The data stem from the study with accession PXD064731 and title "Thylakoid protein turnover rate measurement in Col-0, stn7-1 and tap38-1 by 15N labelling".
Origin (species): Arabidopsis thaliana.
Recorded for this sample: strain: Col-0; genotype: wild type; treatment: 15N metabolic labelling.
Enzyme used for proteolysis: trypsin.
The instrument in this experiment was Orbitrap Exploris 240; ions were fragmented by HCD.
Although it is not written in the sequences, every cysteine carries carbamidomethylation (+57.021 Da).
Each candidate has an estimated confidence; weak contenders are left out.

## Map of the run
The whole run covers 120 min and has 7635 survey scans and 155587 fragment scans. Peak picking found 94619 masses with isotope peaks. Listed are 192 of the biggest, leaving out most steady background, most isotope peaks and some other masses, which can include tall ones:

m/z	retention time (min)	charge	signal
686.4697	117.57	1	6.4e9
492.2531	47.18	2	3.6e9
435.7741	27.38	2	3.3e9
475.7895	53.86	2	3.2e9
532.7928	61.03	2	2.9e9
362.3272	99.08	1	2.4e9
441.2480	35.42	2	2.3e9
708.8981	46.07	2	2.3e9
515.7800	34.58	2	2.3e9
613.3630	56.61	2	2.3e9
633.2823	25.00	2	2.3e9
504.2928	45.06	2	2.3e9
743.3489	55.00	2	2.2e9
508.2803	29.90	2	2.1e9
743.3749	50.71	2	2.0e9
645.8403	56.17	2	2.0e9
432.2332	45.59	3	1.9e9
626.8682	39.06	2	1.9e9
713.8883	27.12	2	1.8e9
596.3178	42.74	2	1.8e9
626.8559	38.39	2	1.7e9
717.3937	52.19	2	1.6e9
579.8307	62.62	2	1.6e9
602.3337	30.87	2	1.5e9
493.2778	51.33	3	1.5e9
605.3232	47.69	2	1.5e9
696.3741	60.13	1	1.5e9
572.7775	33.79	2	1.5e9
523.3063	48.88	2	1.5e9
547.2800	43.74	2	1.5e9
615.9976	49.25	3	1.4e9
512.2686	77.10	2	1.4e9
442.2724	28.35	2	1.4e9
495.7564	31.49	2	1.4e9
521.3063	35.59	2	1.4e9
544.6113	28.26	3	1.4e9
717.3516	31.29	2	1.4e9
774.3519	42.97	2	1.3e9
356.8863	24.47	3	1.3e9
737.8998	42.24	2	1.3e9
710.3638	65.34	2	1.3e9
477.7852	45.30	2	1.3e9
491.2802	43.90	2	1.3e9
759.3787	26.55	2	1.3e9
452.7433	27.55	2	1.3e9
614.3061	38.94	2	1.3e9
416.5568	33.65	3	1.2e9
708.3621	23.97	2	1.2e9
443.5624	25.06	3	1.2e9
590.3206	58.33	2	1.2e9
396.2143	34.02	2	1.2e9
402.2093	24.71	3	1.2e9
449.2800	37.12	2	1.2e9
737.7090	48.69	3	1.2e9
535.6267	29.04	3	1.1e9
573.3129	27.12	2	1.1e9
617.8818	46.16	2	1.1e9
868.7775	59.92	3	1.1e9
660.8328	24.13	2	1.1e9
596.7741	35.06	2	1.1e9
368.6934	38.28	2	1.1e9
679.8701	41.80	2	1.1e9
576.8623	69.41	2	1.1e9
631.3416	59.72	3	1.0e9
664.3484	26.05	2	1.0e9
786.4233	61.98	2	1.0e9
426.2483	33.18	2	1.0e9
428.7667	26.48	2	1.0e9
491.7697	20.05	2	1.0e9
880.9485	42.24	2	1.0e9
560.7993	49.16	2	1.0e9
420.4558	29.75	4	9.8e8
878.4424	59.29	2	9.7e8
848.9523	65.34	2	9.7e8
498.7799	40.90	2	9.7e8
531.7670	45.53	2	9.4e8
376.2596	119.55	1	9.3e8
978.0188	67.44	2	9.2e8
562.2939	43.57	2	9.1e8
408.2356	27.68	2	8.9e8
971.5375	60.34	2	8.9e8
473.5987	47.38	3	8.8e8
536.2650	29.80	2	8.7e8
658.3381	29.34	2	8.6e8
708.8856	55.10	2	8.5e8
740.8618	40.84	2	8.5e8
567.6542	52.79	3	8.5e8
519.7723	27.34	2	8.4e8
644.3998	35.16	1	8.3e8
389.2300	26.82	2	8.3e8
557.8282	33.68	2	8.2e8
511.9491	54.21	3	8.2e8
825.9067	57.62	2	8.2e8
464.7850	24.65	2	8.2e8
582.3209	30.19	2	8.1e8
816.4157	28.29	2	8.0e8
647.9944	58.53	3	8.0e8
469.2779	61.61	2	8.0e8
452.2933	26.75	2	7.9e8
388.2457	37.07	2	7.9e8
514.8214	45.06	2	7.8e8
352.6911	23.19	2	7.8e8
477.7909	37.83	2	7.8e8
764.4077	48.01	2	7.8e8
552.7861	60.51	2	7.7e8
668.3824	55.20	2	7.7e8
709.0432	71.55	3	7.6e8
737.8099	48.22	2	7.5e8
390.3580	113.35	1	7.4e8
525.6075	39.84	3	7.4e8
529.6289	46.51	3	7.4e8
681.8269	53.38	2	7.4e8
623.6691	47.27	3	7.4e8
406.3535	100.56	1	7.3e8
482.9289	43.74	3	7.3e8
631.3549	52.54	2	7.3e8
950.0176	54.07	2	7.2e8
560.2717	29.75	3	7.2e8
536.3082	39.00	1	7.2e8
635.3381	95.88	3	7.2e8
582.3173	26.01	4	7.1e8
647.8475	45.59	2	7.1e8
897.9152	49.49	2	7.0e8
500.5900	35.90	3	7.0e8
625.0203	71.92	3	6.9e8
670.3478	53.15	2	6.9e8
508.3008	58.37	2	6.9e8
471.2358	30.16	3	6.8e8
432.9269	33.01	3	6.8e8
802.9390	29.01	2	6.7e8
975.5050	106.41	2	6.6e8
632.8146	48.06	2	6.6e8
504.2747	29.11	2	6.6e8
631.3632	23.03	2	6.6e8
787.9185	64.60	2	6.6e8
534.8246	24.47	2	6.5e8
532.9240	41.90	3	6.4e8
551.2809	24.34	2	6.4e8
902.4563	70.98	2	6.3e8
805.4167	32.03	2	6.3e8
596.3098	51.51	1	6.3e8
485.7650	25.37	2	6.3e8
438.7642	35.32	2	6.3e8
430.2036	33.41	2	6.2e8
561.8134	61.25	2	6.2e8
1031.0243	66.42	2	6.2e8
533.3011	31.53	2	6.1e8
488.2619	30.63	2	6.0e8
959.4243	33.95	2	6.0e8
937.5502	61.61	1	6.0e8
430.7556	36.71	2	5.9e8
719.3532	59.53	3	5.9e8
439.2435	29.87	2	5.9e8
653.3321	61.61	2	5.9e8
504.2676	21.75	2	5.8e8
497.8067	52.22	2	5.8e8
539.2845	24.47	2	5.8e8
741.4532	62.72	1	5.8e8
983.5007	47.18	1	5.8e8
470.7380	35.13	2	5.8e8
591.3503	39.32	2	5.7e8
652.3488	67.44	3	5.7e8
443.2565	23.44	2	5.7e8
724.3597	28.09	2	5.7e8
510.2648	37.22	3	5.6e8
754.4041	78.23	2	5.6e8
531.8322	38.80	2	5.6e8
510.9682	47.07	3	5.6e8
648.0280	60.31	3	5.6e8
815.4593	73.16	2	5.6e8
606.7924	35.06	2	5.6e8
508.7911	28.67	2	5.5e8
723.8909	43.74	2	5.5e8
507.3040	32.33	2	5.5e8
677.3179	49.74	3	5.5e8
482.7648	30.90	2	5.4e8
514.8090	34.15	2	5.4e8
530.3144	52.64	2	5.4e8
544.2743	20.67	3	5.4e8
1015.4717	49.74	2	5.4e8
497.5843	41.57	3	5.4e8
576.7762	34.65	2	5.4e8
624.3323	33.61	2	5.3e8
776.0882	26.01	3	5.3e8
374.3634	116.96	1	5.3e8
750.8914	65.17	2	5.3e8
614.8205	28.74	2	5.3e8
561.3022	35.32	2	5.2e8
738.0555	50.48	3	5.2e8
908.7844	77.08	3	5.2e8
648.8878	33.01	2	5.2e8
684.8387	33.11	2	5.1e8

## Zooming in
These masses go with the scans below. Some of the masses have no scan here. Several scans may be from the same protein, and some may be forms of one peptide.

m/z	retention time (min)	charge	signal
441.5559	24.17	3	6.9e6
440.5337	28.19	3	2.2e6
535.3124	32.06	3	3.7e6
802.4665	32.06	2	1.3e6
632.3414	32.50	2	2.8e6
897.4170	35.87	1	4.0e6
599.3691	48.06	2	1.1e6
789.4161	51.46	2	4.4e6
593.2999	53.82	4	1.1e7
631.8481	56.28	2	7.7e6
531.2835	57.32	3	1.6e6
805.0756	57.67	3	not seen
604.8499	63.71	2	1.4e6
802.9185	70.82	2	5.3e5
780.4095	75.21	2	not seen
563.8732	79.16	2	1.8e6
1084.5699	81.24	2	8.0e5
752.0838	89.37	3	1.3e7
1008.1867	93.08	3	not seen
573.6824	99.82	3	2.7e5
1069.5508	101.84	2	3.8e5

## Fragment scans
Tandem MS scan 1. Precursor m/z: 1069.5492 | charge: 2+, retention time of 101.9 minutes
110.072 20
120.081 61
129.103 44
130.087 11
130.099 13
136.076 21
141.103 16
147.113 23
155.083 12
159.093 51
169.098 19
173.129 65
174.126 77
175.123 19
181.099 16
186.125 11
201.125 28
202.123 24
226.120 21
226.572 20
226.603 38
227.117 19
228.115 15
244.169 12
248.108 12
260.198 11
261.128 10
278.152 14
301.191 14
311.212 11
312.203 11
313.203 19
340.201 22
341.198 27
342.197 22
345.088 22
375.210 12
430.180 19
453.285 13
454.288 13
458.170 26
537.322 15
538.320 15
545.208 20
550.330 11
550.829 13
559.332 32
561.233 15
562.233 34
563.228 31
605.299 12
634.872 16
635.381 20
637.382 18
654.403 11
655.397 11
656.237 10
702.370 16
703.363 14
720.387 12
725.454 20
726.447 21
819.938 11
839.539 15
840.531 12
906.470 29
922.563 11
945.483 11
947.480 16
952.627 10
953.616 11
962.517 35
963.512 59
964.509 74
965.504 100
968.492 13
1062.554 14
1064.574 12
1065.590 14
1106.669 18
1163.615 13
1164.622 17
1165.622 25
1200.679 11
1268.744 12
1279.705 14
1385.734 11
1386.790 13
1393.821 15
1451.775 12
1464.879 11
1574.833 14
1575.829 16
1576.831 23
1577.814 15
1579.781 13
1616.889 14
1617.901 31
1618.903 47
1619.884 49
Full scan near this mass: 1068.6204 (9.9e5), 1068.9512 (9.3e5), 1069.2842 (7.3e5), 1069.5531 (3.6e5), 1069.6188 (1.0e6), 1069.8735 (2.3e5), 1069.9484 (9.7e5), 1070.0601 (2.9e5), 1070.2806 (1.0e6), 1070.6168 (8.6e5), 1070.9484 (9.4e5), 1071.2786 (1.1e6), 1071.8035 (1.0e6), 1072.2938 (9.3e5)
Peak identities: 129.103 -> y(1)-H2O, 559.332 -> y(5), 458.170 -> b(4), 147.113 -> y(1), 345.088 -> b(3), 545.208 -> b(5), 110.072 -> immonium H, 1106.669 -> y(10), 1393.821 -> y(13), 278.152 -> y(2), 1579.781 -> b(15), 1464.879 -> y(14), 922.563 -> y(8), 130.087 -> y(1)-NH3, 655.397 -> y(6)-NH3, 261.128 -> y(2)-NH3, 656.237 -> b(6)-H2O
Peptide call: CSN(-nh3)LSEASSIIAHLLPAIMK, 0.40
Protein: Importin N-terminal domain-containing protein (AXX17_At3g08530, A0A178VBV4), if the peptide is right

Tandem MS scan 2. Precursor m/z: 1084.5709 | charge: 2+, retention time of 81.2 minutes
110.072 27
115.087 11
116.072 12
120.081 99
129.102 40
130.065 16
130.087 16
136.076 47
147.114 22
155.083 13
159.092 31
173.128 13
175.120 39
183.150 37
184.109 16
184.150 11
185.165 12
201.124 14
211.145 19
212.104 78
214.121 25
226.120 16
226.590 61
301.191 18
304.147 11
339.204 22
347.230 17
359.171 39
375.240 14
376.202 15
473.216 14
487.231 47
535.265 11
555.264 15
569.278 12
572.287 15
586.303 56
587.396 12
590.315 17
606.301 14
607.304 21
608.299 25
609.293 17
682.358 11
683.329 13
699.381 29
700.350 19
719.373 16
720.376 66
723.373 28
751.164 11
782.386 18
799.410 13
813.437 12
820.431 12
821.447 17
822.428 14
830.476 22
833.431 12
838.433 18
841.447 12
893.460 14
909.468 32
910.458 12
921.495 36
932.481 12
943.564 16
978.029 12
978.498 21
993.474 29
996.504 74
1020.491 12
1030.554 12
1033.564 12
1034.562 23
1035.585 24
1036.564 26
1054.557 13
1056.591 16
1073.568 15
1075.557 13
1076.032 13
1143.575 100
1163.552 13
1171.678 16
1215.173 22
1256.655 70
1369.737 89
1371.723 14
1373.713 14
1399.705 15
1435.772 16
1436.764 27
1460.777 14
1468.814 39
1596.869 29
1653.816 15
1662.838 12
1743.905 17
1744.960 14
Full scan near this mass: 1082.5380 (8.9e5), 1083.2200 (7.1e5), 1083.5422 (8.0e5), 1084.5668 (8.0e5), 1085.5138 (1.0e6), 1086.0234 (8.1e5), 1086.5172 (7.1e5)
Peak identities: 1143.575 -> y(10), 120.081 -> immonium F, 1369.737 -> y(12), 996.504 -> y(9), 1256.655 -> y(11), 586.303 -> PNFQV internal, 487.231 -> PNFQ internal, 129.102 -> y(1)-H2O, 1468.814 -> y(13), 359.171 -> PNF internal, 909.468 -> y(8), 699.381 -> PNFQVL internal, 1596.869 -> y(14), 214.121 -> b(2), 147.114 -> y(1), 978.498 -> y(9)-H2O, 700.350 -> b(6), 782.386 -> b(7)-NH3, 838.433 -> y(7), 590.315 -> y(5), 347.230 -> y(3), 719.373 -> y(6)-H2O, 130.087 -> y(1)-NH3, 572.287 -> b(5), 555.264 -> b(5)-NH3, 473.216 -> NPNF internal, 799.410 -> b(7), 1075.557 -> precursor-H2O(2+), 978.029 -> y(17)(2+), 820.431 -> y(7)-H2O
Peptide call: VNPNFQVLLFSATFNETVK, 0.99
Protein: DEAD-box ATP-dependent RNA helicase 38 (RH38, Q93ZG7)

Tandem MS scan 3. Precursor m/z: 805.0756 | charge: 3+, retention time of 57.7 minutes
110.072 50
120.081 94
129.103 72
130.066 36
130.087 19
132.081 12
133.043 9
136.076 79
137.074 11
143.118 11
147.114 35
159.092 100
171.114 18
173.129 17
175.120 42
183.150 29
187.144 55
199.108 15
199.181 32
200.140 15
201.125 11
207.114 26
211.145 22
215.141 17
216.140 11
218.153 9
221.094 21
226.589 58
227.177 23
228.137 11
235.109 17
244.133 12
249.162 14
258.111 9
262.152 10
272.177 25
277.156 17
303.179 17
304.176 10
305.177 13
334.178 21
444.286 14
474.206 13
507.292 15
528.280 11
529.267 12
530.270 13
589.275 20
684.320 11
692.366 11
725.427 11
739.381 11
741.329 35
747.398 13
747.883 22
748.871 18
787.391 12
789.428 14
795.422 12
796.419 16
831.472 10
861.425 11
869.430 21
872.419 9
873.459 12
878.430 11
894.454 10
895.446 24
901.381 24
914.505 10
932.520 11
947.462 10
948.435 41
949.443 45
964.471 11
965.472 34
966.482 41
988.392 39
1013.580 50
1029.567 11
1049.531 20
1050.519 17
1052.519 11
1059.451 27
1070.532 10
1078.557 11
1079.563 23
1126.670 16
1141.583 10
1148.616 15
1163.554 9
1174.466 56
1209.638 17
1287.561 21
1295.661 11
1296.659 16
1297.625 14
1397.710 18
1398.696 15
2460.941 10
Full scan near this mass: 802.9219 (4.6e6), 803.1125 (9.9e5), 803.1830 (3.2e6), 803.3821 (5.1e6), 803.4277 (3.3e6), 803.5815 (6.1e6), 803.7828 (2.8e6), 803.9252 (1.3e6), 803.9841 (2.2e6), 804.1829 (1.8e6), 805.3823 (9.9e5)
Peak identities: 120.081 -> immonium F, 136.076 -> immonium Y, 1174.466 -> y(11), 1013.580 -> b(10), 175.120 -> y(1), 988.392 -> y(9), 741.329 -> y(7), 1059.451 -> y(10), 207.114 -> a(2), 901.381 -> y(8), 1287.561 -> y(12), 235.109 -> b(2), 1126.670 -> b(11), 507.292 -> b(10)(2+), 228.137 -> LGG internal, 684.320 -> y(6), 262.152 -> y(2), 133.043 -> immonium C(cam)
Peptide call: AYLKPVLGGNIIDASCGSGMFSR, 0.99
Protein: Uncharacterized methyltransferase At1g78140, chloroplastic (At1g78140, Q8LBV4)

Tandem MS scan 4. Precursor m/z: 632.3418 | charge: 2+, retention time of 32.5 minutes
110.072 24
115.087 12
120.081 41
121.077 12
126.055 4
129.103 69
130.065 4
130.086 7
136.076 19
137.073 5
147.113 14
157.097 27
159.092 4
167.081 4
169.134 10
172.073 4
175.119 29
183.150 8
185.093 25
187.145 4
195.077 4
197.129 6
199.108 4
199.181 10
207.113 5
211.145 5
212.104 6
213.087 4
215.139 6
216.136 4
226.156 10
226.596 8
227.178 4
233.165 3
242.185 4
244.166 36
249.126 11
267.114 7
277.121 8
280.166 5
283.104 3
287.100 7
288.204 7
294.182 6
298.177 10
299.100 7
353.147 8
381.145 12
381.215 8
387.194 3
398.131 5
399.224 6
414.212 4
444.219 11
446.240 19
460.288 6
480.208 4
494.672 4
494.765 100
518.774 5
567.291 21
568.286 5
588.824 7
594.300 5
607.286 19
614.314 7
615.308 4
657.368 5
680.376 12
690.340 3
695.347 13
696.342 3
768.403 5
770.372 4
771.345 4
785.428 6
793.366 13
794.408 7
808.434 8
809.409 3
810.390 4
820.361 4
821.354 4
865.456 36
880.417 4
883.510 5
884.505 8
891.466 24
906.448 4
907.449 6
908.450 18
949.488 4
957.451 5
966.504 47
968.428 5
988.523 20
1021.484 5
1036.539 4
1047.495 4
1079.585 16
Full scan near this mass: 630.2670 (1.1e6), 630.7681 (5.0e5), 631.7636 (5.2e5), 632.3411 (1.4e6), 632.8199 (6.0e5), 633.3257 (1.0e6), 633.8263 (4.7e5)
Peak identities: 966.504 -> y(9), 865.456 -> y(8), 175.119 -> y(1), 157.097 -> a(2), 185.093 -> b(2), 567.291 -> y(5), 136.076 -> immonium Y, 1079.585 -> y(10), 680.376 -> y(6), 298.177 -> b(3), 808.434 -> y(7), 381.215 -> b(4)-H2O, 588.824 -> y(11)(2+), 399.224 -> b(4), 280.166 -> b(3)-H2O, 167.081 -> b(2)-H2O
Peptide call: SPLTGQIGAYTR, 0.99
Protein: Outer membrane OMP85 family protein (F9F8.12, Q9SRL6)
Likely co-fragmented peptide: FEPPVTAQYGR/2 at m/z 632.82, with 277.121 -> b(2), 594.300 -> y(5), 695.347 -> y(6), 891.466 -> y(8), 988.523 -> y(9)

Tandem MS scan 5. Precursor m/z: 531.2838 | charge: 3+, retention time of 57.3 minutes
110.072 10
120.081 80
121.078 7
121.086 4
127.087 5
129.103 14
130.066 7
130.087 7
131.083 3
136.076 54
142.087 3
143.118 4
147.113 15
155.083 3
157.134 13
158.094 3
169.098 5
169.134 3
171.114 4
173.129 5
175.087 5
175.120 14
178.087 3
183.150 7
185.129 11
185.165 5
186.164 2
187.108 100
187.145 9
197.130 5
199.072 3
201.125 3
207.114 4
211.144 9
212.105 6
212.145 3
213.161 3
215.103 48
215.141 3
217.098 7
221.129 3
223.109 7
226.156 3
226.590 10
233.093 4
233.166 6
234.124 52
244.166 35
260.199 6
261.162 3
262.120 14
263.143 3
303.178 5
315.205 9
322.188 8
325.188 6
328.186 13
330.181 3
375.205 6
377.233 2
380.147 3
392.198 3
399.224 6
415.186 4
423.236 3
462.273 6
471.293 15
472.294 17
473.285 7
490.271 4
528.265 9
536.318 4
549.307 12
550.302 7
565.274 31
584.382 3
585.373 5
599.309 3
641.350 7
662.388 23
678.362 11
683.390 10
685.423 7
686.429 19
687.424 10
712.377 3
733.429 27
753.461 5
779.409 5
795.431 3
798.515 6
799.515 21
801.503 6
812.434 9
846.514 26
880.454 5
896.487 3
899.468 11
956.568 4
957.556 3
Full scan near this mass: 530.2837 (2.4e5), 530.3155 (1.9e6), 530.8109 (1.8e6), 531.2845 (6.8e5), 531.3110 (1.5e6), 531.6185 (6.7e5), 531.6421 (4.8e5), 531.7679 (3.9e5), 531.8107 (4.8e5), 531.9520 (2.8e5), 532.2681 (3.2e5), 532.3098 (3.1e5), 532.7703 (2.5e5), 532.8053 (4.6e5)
Peak identities: 120.081 -> immonium F, 565.274 -> y(4), 175.120 -> y(1), 678.362 -> y(5), 528.265 -> b(5), 211.144 -> b(2), 322.188 -> y(2), 641.350 -> b(6), 183.150 -> a(2), 399.224 -> b(4), 779.409 -> y(6), 880.454 -> y(7), 121.086 -> immonium F M+1, 795.431 -> b(8)-H2O, 158.094 -> y(1)-NH3, 212.145 -> b(2) M+1
Peptide call: LPTSEIATTINEFR, 0.99
Protein: K(+) efflux antiporter 2, chloroplastic (KEA2, O65272)
Likely co-fragmented peptide: NFLTLPNIK/2 at m/z 530.32, with 147.113 -> y(1), 260.199 -> y(2), 262.120 -> b(2), 375.205 -> b(3), 471.293 -> y(4), 584.382 -> y(5), 685.423 -> y(6), 798.515 -> y(7)

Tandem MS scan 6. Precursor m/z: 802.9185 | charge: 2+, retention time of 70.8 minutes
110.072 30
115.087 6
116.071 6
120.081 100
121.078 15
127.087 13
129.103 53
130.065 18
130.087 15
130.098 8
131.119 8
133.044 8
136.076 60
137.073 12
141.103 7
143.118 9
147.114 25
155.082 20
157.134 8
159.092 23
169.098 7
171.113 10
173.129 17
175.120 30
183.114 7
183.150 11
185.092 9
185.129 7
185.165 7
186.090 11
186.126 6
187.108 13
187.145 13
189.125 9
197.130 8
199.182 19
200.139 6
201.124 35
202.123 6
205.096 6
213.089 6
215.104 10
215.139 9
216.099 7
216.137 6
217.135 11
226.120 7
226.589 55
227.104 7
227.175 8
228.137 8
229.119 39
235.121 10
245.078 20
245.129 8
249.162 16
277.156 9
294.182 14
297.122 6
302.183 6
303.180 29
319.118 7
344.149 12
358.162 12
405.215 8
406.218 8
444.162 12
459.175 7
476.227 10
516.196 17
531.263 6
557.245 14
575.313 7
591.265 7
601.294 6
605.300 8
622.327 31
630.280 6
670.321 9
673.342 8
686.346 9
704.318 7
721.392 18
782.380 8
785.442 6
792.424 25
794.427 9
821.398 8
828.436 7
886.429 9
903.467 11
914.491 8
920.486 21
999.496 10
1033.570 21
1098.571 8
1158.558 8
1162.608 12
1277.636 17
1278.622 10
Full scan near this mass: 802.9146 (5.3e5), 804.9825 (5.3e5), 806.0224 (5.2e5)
Peak identities: 120.081 -> immonium F, 129.103 -> y(1)-H2O, 229.119 -> b(2), 201.124 -> a(2), 622.327 -> y(5), 147.114 -> y(1), 792.424 -> y(7), 1033.570 -> y(9), 920.486 -> y(8), 721.392 -> y(6), 1277.636 -> y(11), 130.087 -> y(1)-NH3, 294.182 -> y(2), 358.162 -> DEL internal, 1162.608 -> y(10), 344.149 -> VDE internal, 903.467 -> y(8)-NH3, 277.156 -> y(2)-NH3, 605.300 -> y(5)-NH3, 405.215 -> y(3)-H2O, 459.175 -> DVDE internal
Peptide call: IDVDELQAVAQEFK, 0.99
Protein: Thioredoxin H5 (TRX5, Q39241)

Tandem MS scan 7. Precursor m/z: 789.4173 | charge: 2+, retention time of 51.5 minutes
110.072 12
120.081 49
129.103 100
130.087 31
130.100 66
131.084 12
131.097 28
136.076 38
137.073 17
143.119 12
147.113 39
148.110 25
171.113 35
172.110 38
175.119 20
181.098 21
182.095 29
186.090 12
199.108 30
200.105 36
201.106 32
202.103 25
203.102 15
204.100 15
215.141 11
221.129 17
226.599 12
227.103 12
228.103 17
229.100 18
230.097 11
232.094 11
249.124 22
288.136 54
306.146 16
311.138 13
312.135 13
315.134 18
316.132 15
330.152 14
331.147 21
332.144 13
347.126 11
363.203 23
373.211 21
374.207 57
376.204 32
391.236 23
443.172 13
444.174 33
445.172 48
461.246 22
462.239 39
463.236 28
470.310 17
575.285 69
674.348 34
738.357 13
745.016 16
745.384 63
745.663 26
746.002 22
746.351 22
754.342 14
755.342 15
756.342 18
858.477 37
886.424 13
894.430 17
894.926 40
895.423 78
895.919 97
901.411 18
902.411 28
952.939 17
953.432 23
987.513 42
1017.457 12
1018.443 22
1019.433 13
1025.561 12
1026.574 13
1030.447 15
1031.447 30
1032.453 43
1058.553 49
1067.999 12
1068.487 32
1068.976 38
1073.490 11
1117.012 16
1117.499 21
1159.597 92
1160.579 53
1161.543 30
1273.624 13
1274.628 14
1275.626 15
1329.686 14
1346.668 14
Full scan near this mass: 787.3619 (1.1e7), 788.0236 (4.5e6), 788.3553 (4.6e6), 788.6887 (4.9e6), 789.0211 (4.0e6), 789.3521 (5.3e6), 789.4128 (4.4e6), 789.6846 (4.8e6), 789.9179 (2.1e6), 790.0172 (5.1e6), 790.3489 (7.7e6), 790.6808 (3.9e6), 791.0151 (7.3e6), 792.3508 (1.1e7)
Peak identities: 1159.597 -> y(11), 575.285 -> y(5), 745.384 -> y(7), 288.136 -> b(3)-H2O, 120.081 -> immonium F, 1058.553 -> y(10), 987.513 -> y(9), 858.477 -> y(8), 674.348 -> y(6), 363.203 -> y(3), 249.124 -> b(2), 373.211 -> TGIT internal, 175.119 -> y(1), 221.129 -> a(2), 306.146 -> b(3)
Peptide call: FTGITAELAVPDSTR, 0.99
Protein: DEAD-box ATP-dependent RNA helicase 38 (RH38, Q93ZG7)

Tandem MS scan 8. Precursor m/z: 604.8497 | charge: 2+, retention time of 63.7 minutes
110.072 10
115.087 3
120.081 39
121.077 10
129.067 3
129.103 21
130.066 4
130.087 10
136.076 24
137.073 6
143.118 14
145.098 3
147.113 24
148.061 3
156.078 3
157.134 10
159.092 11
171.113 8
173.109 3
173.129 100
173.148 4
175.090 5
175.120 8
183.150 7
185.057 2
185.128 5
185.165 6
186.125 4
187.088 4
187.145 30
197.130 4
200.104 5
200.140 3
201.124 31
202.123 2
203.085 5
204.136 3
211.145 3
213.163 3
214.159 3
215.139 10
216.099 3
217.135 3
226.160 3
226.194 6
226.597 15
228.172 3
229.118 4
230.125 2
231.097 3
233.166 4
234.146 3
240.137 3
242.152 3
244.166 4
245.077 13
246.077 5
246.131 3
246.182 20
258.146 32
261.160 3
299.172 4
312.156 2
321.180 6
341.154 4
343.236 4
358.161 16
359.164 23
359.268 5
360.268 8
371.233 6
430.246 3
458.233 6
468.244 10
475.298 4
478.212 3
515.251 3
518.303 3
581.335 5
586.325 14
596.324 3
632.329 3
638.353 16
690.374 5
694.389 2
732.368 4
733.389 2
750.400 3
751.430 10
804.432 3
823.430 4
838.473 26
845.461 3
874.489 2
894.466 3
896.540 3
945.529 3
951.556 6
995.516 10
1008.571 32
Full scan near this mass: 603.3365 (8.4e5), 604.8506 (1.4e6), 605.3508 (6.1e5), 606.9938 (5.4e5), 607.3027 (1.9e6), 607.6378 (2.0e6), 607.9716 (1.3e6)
Peak identities: 173.129 -> a(2), 120.081 -> immonium F, 1008.571 -> y(10), 258.146 -> b(3), 201.124 -> b(2), 838.473 -> y(8), 147.113 -> y(1), 129.103 -> y(1)-H2O, 638.353 -> y(6), 143.118 -> LG-CO internal, 468.244 -> y(4), 751.430 -> y(7), 130.087 -> y(1)-NH3, 171.113 -> LG internal, 951.556 -> y(9), 371.233 -> b(4), 321.180 -> y(3), 581.335 -> y(5), 233.166 -> LF-CO internal, 343.236 -> a(4), 234.146 -> y(2), 240.137 -> b(3)-H2O, 261.160 -> LF internal
Peptide call: SLGLSLGLFSSK, 0.99
Protein: Outer membrane OMP85 family protein (F9F8.12, Q9SRL6)

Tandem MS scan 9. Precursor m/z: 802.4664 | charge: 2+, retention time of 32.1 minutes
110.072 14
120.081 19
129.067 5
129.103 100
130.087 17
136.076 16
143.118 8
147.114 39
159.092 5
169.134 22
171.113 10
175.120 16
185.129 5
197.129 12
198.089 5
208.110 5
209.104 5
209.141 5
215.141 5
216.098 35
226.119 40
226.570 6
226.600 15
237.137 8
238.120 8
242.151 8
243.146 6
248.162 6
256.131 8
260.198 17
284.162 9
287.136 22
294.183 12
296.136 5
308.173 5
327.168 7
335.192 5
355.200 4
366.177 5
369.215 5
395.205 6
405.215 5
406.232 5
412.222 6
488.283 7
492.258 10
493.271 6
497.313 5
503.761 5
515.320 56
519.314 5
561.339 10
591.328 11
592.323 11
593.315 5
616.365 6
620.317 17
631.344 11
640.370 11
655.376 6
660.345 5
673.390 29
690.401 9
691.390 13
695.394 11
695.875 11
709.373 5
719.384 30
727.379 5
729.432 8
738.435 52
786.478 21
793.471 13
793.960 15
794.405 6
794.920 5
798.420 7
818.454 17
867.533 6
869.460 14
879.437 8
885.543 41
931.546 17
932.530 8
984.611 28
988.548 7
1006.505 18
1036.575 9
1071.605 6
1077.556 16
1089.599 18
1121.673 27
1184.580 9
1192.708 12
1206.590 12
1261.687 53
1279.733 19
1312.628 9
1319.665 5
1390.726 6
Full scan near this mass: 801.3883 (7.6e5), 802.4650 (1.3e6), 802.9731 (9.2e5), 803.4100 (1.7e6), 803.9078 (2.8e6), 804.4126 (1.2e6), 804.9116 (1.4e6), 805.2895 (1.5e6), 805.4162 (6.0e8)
Peak identities: 129.103 -> y(1)-H2O, 515.320 -> y(5), 738.435 -> y(15)(2+), 885.543 -> y(9), 226.119 -> b(3), 147.114 -> y(1), 719.384 -> b(8), 673.390 -> y(7), 984.611 -> y(10), 1121.673 -> y(11), 169.134 -> PV-CO internal, 786.478 -> y(8), 1279.733 -> y(13), 1089.599 -> b(12), 818.454 -> b(9), 931.546 -> b(10), 260.198 -> y(2), 130.087 -> y(1)-NH3, 620.317 -> b(7), 793.960 -> precursor-NH3(2+), 110.072 -> immonium H, 691.390 -> a(8), 197.129 -> PV internal, 1192.708 -> y(12), 591.328 -> PVSAHV internal, 592.323 -> a(7), 640.370 -> y(13)(2+), 492.258 -> PVSAH internal, 561.339 -> y(11)(2+), 171.113 -> IG internal, 284.162 -> PVS internal, 238.120 -> GTP-H2O internal, 729.432 -> y(15)-H2O(2+), 256.131 -> GTP internal, 237.137 -> HV internal, 143.118 -> IG-CO internal, 867.533 -> y(9)-H2O, 395.205 -> VSAH internal, 616.365 -> y(6), 655.376 -> y(7)-H2O, 1071.605 -> b(12)-H2O, 412.222 -> b(5), 497.313 -> y(5)-H2O, 129.067 -> b(2), 209.141 -> HV-CO internal, 209.104 -> AH internal, 296.136 -> SAH internal, 308.173 -> AHV internal, 215.141 -> TL internal, 369.215 -> IGTP internal, 208.110 -> b(3)-H2O, 355.200 -> APVS internal
Peptide call: GAPVSAHVVIGTPGTLK, 0.99
Protein: DEAD-box ATP-dependent RNA helicase 38 (RH38, Q93ZG7)

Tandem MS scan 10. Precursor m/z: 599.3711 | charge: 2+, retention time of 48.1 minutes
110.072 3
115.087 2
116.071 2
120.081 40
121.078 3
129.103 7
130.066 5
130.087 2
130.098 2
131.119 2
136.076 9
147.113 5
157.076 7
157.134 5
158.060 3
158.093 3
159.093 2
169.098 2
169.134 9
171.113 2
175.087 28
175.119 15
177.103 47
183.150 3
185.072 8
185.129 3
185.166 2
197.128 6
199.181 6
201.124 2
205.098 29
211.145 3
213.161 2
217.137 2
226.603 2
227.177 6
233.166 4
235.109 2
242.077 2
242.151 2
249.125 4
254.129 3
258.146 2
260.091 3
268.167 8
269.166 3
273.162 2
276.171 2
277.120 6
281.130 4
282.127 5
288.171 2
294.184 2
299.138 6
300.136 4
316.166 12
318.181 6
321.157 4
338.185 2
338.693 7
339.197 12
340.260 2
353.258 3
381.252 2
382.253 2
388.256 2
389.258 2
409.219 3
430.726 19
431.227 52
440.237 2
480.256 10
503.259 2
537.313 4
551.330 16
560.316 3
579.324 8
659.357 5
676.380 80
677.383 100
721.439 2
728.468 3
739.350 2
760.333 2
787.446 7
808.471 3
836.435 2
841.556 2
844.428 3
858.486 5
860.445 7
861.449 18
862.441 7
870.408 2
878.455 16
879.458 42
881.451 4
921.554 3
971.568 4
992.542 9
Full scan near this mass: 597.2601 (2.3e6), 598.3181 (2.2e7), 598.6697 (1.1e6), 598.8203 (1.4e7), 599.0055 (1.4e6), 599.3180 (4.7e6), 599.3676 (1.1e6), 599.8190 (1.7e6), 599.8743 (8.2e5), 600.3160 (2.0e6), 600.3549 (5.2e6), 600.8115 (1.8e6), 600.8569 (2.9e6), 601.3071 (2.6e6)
Peak identities: 175.119 -> y(1), 787.446 -> y(9), 199.181 -> a(2), 227.177 -> b(2), 858.486 -> y(10), 971.568 -> y(11), 158.093 -> y(1)-NH3, 560.316 -> y(6), 340.260 -> b(3)
Peptide call: LLLAGGIAGAVSR, 0.90
Protein: hypothetical protein (AT9943_LOCUS22803, A0A7G2FI33) (or a close relative)
Likely co-fragmented peptide: GSDVIVVLVGNK/2 at m/z 600.35, with 147.113 -> y(1), 260.091 -> b(3), 318.181 -> y(3), 728.468 -> y(7), 841.556 -> y(8)

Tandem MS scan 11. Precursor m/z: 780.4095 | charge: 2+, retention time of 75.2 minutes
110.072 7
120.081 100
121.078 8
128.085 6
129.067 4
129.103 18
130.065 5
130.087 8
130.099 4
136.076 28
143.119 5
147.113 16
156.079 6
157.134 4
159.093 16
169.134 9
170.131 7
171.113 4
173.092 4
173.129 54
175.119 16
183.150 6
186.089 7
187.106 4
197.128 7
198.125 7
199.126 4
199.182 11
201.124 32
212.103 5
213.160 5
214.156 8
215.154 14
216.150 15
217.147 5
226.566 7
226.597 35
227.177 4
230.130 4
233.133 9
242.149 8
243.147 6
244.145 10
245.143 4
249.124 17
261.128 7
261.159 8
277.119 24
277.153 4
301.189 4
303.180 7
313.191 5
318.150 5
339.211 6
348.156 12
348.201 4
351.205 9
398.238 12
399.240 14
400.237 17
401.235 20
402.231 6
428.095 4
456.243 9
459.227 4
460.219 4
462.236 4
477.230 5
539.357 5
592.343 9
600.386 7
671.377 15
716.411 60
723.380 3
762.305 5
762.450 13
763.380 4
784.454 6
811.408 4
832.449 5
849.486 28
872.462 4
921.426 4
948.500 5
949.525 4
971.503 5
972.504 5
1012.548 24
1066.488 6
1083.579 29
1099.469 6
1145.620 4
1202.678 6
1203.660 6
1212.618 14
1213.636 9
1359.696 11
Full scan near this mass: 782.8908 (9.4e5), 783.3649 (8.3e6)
Peak identities: 120.081 -> immonium F, 173.129 -> a(2), 201.124 -> b(2), 1083.579 -> y(10), 849.486 -> y(8), 136.076 -> immonium Y, 1012.548 -> y(9), 129.103 -> y(1)-H2O, 147.113 -> y(1), 1212.618 -> y(11), 762.450 -> y(7), 348.156 -> FEA internal, 1359.696 -> y(12), 351.205 -> y(3), 592.343 -> y(5), 130.087 -> y(1)-NH3, 832.449 -> y(8)-NH3, 477.230 -> b(4), 459.227 -> b(4)-H2O, 462.236 -> y(4)-NH3, 277.153 -> y(2)-NH3
Peptide call: SIFEAYSGILQGFK, 0.99
Protein: Importin N-terminal domain-containing protein (AXX17_At3g08530, A0A178VBV4)

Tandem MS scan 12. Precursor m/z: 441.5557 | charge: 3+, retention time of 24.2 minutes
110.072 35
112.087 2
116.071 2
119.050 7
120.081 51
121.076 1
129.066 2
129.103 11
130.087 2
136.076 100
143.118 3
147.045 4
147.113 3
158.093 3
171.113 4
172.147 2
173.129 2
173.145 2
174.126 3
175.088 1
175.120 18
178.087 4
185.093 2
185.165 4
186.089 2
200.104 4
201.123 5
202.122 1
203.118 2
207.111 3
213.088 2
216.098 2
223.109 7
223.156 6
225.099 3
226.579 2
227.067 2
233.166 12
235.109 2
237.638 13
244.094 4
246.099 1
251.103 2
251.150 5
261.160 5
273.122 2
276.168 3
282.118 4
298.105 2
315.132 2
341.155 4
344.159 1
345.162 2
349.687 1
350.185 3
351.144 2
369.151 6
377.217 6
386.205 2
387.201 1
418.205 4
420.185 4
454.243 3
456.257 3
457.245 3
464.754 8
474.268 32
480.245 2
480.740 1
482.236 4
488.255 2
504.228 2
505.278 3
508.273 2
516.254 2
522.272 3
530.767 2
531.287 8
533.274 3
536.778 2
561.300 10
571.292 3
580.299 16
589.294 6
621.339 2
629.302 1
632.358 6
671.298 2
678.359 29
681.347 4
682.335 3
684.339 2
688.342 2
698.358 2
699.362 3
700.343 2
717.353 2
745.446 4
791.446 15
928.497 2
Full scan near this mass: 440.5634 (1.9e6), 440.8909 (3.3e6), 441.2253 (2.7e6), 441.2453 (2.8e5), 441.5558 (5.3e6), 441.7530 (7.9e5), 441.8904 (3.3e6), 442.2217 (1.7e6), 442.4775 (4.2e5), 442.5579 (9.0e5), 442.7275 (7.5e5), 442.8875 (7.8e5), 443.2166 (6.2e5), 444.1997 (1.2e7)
Peak identities: 136.076 -> immonium Y, 120.081 -> immonium F, 110.072 -> immonium H, 678.359 -> y(5), 175.120 -> y(1), 580.299 -> y(10)(2+), 791.446 -> y(6), 233.166 -> IF-CO internal, 531.287 -> y(4), 464.754 -> y(7)(2+), 223.109 -> a(2), 369.151 -> SGSH internal, 223.156 -> HI-CO internal, 251.150 -> HI internal, 261.160 -> IF internal, 418.205 -> y(3), 282.118 -> GSH internal, 244.094 -> NE internal, 225.099 -> SH internal, 158.093 -> y(1)-NH3, 571.292 -> y(10)-H2O(2+), 216.098 -> NE-CO internal, 536.778 -> y(9)(2+), 508.273 -> y(8)(2+), 251.103 -> b(2), 928.497 -> y(7), 112.087 -> immonium R-NH3, 387.201 -> y(10)(3+)
Peptide call: YSGSHIFLNER, 0.99
Protein: Uncharacterized methyltransferase At1g78140, chloroplastic (At1g78140, Q8LBV4)

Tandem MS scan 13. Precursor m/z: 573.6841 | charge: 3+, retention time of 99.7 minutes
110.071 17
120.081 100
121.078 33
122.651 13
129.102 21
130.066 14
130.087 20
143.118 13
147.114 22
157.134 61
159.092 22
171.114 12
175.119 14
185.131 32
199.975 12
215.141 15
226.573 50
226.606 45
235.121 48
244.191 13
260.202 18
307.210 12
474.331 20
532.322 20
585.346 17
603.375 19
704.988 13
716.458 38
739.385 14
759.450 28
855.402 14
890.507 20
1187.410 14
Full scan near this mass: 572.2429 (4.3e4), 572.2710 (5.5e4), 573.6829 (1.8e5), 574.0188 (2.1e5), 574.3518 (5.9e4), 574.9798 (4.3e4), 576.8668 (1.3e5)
Peak identities: 157.134 -> a(2), 235.121 -> PH internal, 716.458 -> y(6), 185.131 -> b(2), 759.450 -> b(7), 147.114 -> y(1), 129.102 -> y(1)-H2O, 474.331 -> y(4), 130.087 -> y(1)-NH3, 890.507 -> b(8), 532.322 -> b(5), 603.375 -> y(5), 260.202 -> y(2), 110.071 -> immonium H, 585.346 -> y(10)-H2O(2+), 215.141 -> TL internal
Peptide call: ALPHLVQMLLETLLK, 0.99
Protein: Importin N-terminal domain-containing protein (AXX17_At3g08530, A0A178VBV4)

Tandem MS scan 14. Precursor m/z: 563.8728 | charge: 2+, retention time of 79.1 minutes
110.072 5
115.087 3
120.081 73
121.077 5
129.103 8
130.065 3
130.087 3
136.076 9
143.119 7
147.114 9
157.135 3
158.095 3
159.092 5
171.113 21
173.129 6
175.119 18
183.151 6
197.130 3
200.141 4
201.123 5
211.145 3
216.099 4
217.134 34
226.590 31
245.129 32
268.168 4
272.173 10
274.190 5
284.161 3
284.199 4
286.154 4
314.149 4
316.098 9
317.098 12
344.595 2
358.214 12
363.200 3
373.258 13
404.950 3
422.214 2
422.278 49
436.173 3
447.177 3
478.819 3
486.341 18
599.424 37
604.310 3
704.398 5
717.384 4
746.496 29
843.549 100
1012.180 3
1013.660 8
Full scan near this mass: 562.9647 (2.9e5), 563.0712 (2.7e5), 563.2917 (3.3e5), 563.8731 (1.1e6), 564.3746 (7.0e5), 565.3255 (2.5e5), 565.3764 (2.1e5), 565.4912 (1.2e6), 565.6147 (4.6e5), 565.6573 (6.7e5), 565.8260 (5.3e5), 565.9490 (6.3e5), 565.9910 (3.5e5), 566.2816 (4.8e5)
Peak identities: 843.549 -> y(7), 120.081 -> immonium F, 422.278 -> y(7)(2+), 599.424 -> y(5), 217.134 -> PF-CO internal, 245.129 -> PF internal, 746.496 -> y(6), 171.113 -> b(2), 175.119 -> y(1), 486.341 -> y(4), 373.258 -> y(3), 358.214 -> LPF internal, 1013.660 -> y(9), 143.119 -> a(2), 183.151 -> LP-CO internal, 274.190 -> y(2), 284.199 -> b(3), 268.168 -> GLP internal, 478.819 -> y(8)(2+), 158.095 -> y(1)-NH3, 211.145 -> LP internal
Peptide call: LGLPFLLVVR, 0.99
Protein: Ascorbate transporter, chloroplastic (PHT4;4, Q8GX78)

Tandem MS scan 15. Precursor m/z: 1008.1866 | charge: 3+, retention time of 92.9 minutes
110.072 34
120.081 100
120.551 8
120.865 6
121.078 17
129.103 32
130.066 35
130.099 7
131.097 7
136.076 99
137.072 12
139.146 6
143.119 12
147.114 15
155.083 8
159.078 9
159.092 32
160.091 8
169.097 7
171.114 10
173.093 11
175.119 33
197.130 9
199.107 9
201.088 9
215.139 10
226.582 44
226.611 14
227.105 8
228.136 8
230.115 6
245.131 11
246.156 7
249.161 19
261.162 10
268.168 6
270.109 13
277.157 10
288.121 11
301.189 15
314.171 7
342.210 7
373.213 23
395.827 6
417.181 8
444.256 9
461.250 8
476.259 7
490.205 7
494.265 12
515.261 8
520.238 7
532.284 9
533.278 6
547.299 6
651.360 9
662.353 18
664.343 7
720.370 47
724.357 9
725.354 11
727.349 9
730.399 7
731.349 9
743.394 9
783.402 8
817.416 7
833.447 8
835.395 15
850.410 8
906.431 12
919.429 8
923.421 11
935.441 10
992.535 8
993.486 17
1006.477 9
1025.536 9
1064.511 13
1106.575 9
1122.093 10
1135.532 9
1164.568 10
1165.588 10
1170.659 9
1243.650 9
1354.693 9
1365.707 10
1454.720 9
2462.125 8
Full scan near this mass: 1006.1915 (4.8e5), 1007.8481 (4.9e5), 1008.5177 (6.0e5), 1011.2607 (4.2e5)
Peak identities: no ion series assigned
Peptide call: none found

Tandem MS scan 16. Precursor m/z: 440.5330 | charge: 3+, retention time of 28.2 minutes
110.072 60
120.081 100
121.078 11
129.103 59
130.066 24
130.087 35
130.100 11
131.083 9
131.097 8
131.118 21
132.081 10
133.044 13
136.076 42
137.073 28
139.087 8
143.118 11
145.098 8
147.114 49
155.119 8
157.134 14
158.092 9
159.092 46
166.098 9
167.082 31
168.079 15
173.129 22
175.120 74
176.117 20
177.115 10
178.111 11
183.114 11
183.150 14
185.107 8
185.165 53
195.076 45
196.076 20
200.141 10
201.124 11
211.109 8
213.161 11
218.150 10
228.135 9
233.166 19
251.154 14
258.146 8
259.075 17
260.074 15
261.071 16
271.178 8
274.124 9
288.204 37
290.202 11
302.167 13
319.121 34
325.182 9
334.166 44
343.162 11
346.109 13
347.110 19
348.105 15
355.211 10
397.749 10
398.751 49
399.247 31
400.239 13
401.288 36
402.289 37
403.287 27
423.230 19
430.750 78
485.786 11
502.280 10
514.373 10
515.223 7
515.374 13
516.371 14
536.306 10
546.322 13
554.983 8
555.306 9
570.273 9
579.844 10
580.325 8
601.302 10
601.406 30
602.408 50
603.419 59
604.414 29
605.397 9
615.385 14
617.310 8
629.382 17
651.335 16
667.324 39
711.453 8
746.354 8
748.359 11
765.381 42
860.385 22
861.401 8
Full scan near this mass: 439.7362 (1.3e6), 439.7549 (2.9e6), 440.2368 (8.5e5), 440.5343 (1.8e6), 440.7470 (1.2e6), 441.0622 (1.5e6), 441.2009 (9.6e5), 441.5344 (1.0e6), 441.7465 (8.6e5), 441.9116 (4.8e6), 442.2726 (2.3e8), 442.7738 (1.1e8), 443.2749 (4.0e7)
Peak identities: 120.081 -> immonium F, 110.072 -> immonium H, 129.103 -> y(1)-H2O, 147.114 -> y(1), 159.092 -> immonium W, 130.087 -> y(1)-NH3, 860.385 -> y(7), 133.044 -> immonium C(cam), 201.124 -> y(2)-NH3, 178.111 -> y(3)(2+), 218.150 -> y(2), 355.211 -> y(3), 200.141 -> y(2)-H2O, 502.280 -> y(4), 274.124 -> b(2), 746.354 -> y(6), 617.310 -> y(5), 515.223 -> y(8)-NH3(2+)
Peptide call: ICWNEDFHAK, 0.99
Protein: Clustered mitochondria protein (FMT, F4J5S1)

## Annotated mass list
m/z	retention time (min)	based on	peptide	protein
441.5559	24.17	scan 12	YSGSHIFLNER	At1g78140
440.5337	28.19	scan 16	ICWNEDFHAK	FMT
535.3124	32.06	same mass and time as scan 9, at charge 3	GAPVSAHVVIGTPGTLK	RH38
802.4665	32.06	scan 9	GAPVSAHVVIGTPGTLK	RH38
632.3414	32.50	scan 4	SPLTGQIGAYTR	F9F8.12
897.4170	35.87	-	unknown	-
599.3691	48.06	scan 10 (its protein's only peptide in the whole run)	LLLAGGIAGAVSR	hypothetical protein (A0A7G2FI33) (or a close relative) (rests on one peptide)
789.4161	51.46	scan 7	FTGITAELAVPDSTR	RH38
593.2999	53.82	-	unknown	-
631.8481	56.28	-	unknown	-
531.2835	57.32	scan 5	LPTSEIATTINEFR	KEA2
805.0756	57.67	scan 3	AYLKPVLGGNIIDASCGSGMFSR	At1g78140
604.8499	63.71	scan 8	SLGLSLGLFSSK	F9F8.12
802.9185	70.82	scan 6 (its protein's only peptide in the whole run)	IDVDELQAVAQEFK	TRX5 (rests on one peptide)
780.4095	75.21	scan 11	SIFEAYSGILQGFK	Importin N-terminal domain-containing protein (A0A178VBV4)
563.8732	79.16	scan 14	LGLPFLLVVR	PHT4;4
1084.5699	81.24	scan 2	VNPNFQVLLFSATFNETVK	RH38
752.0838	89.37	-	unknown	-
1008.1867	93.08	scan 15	unknown	-
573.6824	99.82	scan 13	ALPHLVQMLLETLLK	Importin N-terminal domain-containing protein (A0A178VBV4)
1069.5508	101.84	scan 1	CSN(-nh3)LSEASSIIAHLLPAIMK (only a guess)	Importin N-terminal domain-containing protein (A0A178VBV4), if the peptide is right

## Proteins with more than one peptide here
- Scans 2, 7 and 9: 3 peptides of DEAD-box ATP-dependent RNA helicase 38 (RH38, Q93ZG7). These scans cover residues 188-202, 210-226 and 270-288 of its 496 residues.
- Scans 3 and 12: 2 peptides of Uncharacterized methyltransferase At1g78140, chloroplastic (At1g78140, Q8LBV4). These scans cover residues 176-198 and 314-324 of its 355 residues.
- Scans 4 and 8: 2 peptides of Outer membrane OMP85 family protein (F9F8.12, Q9SRL6). These scans cover residues 157-168 and 243-254 of its 520 residues.
- Scans 11 and 13: 2 peptides of Importin N-terminal domain-containing protein (AXX17_At3g08530, A0A178VBV4). These scans cover residues 318-332 and 767-780 of its 873 residues. Scan 1 may belong here too.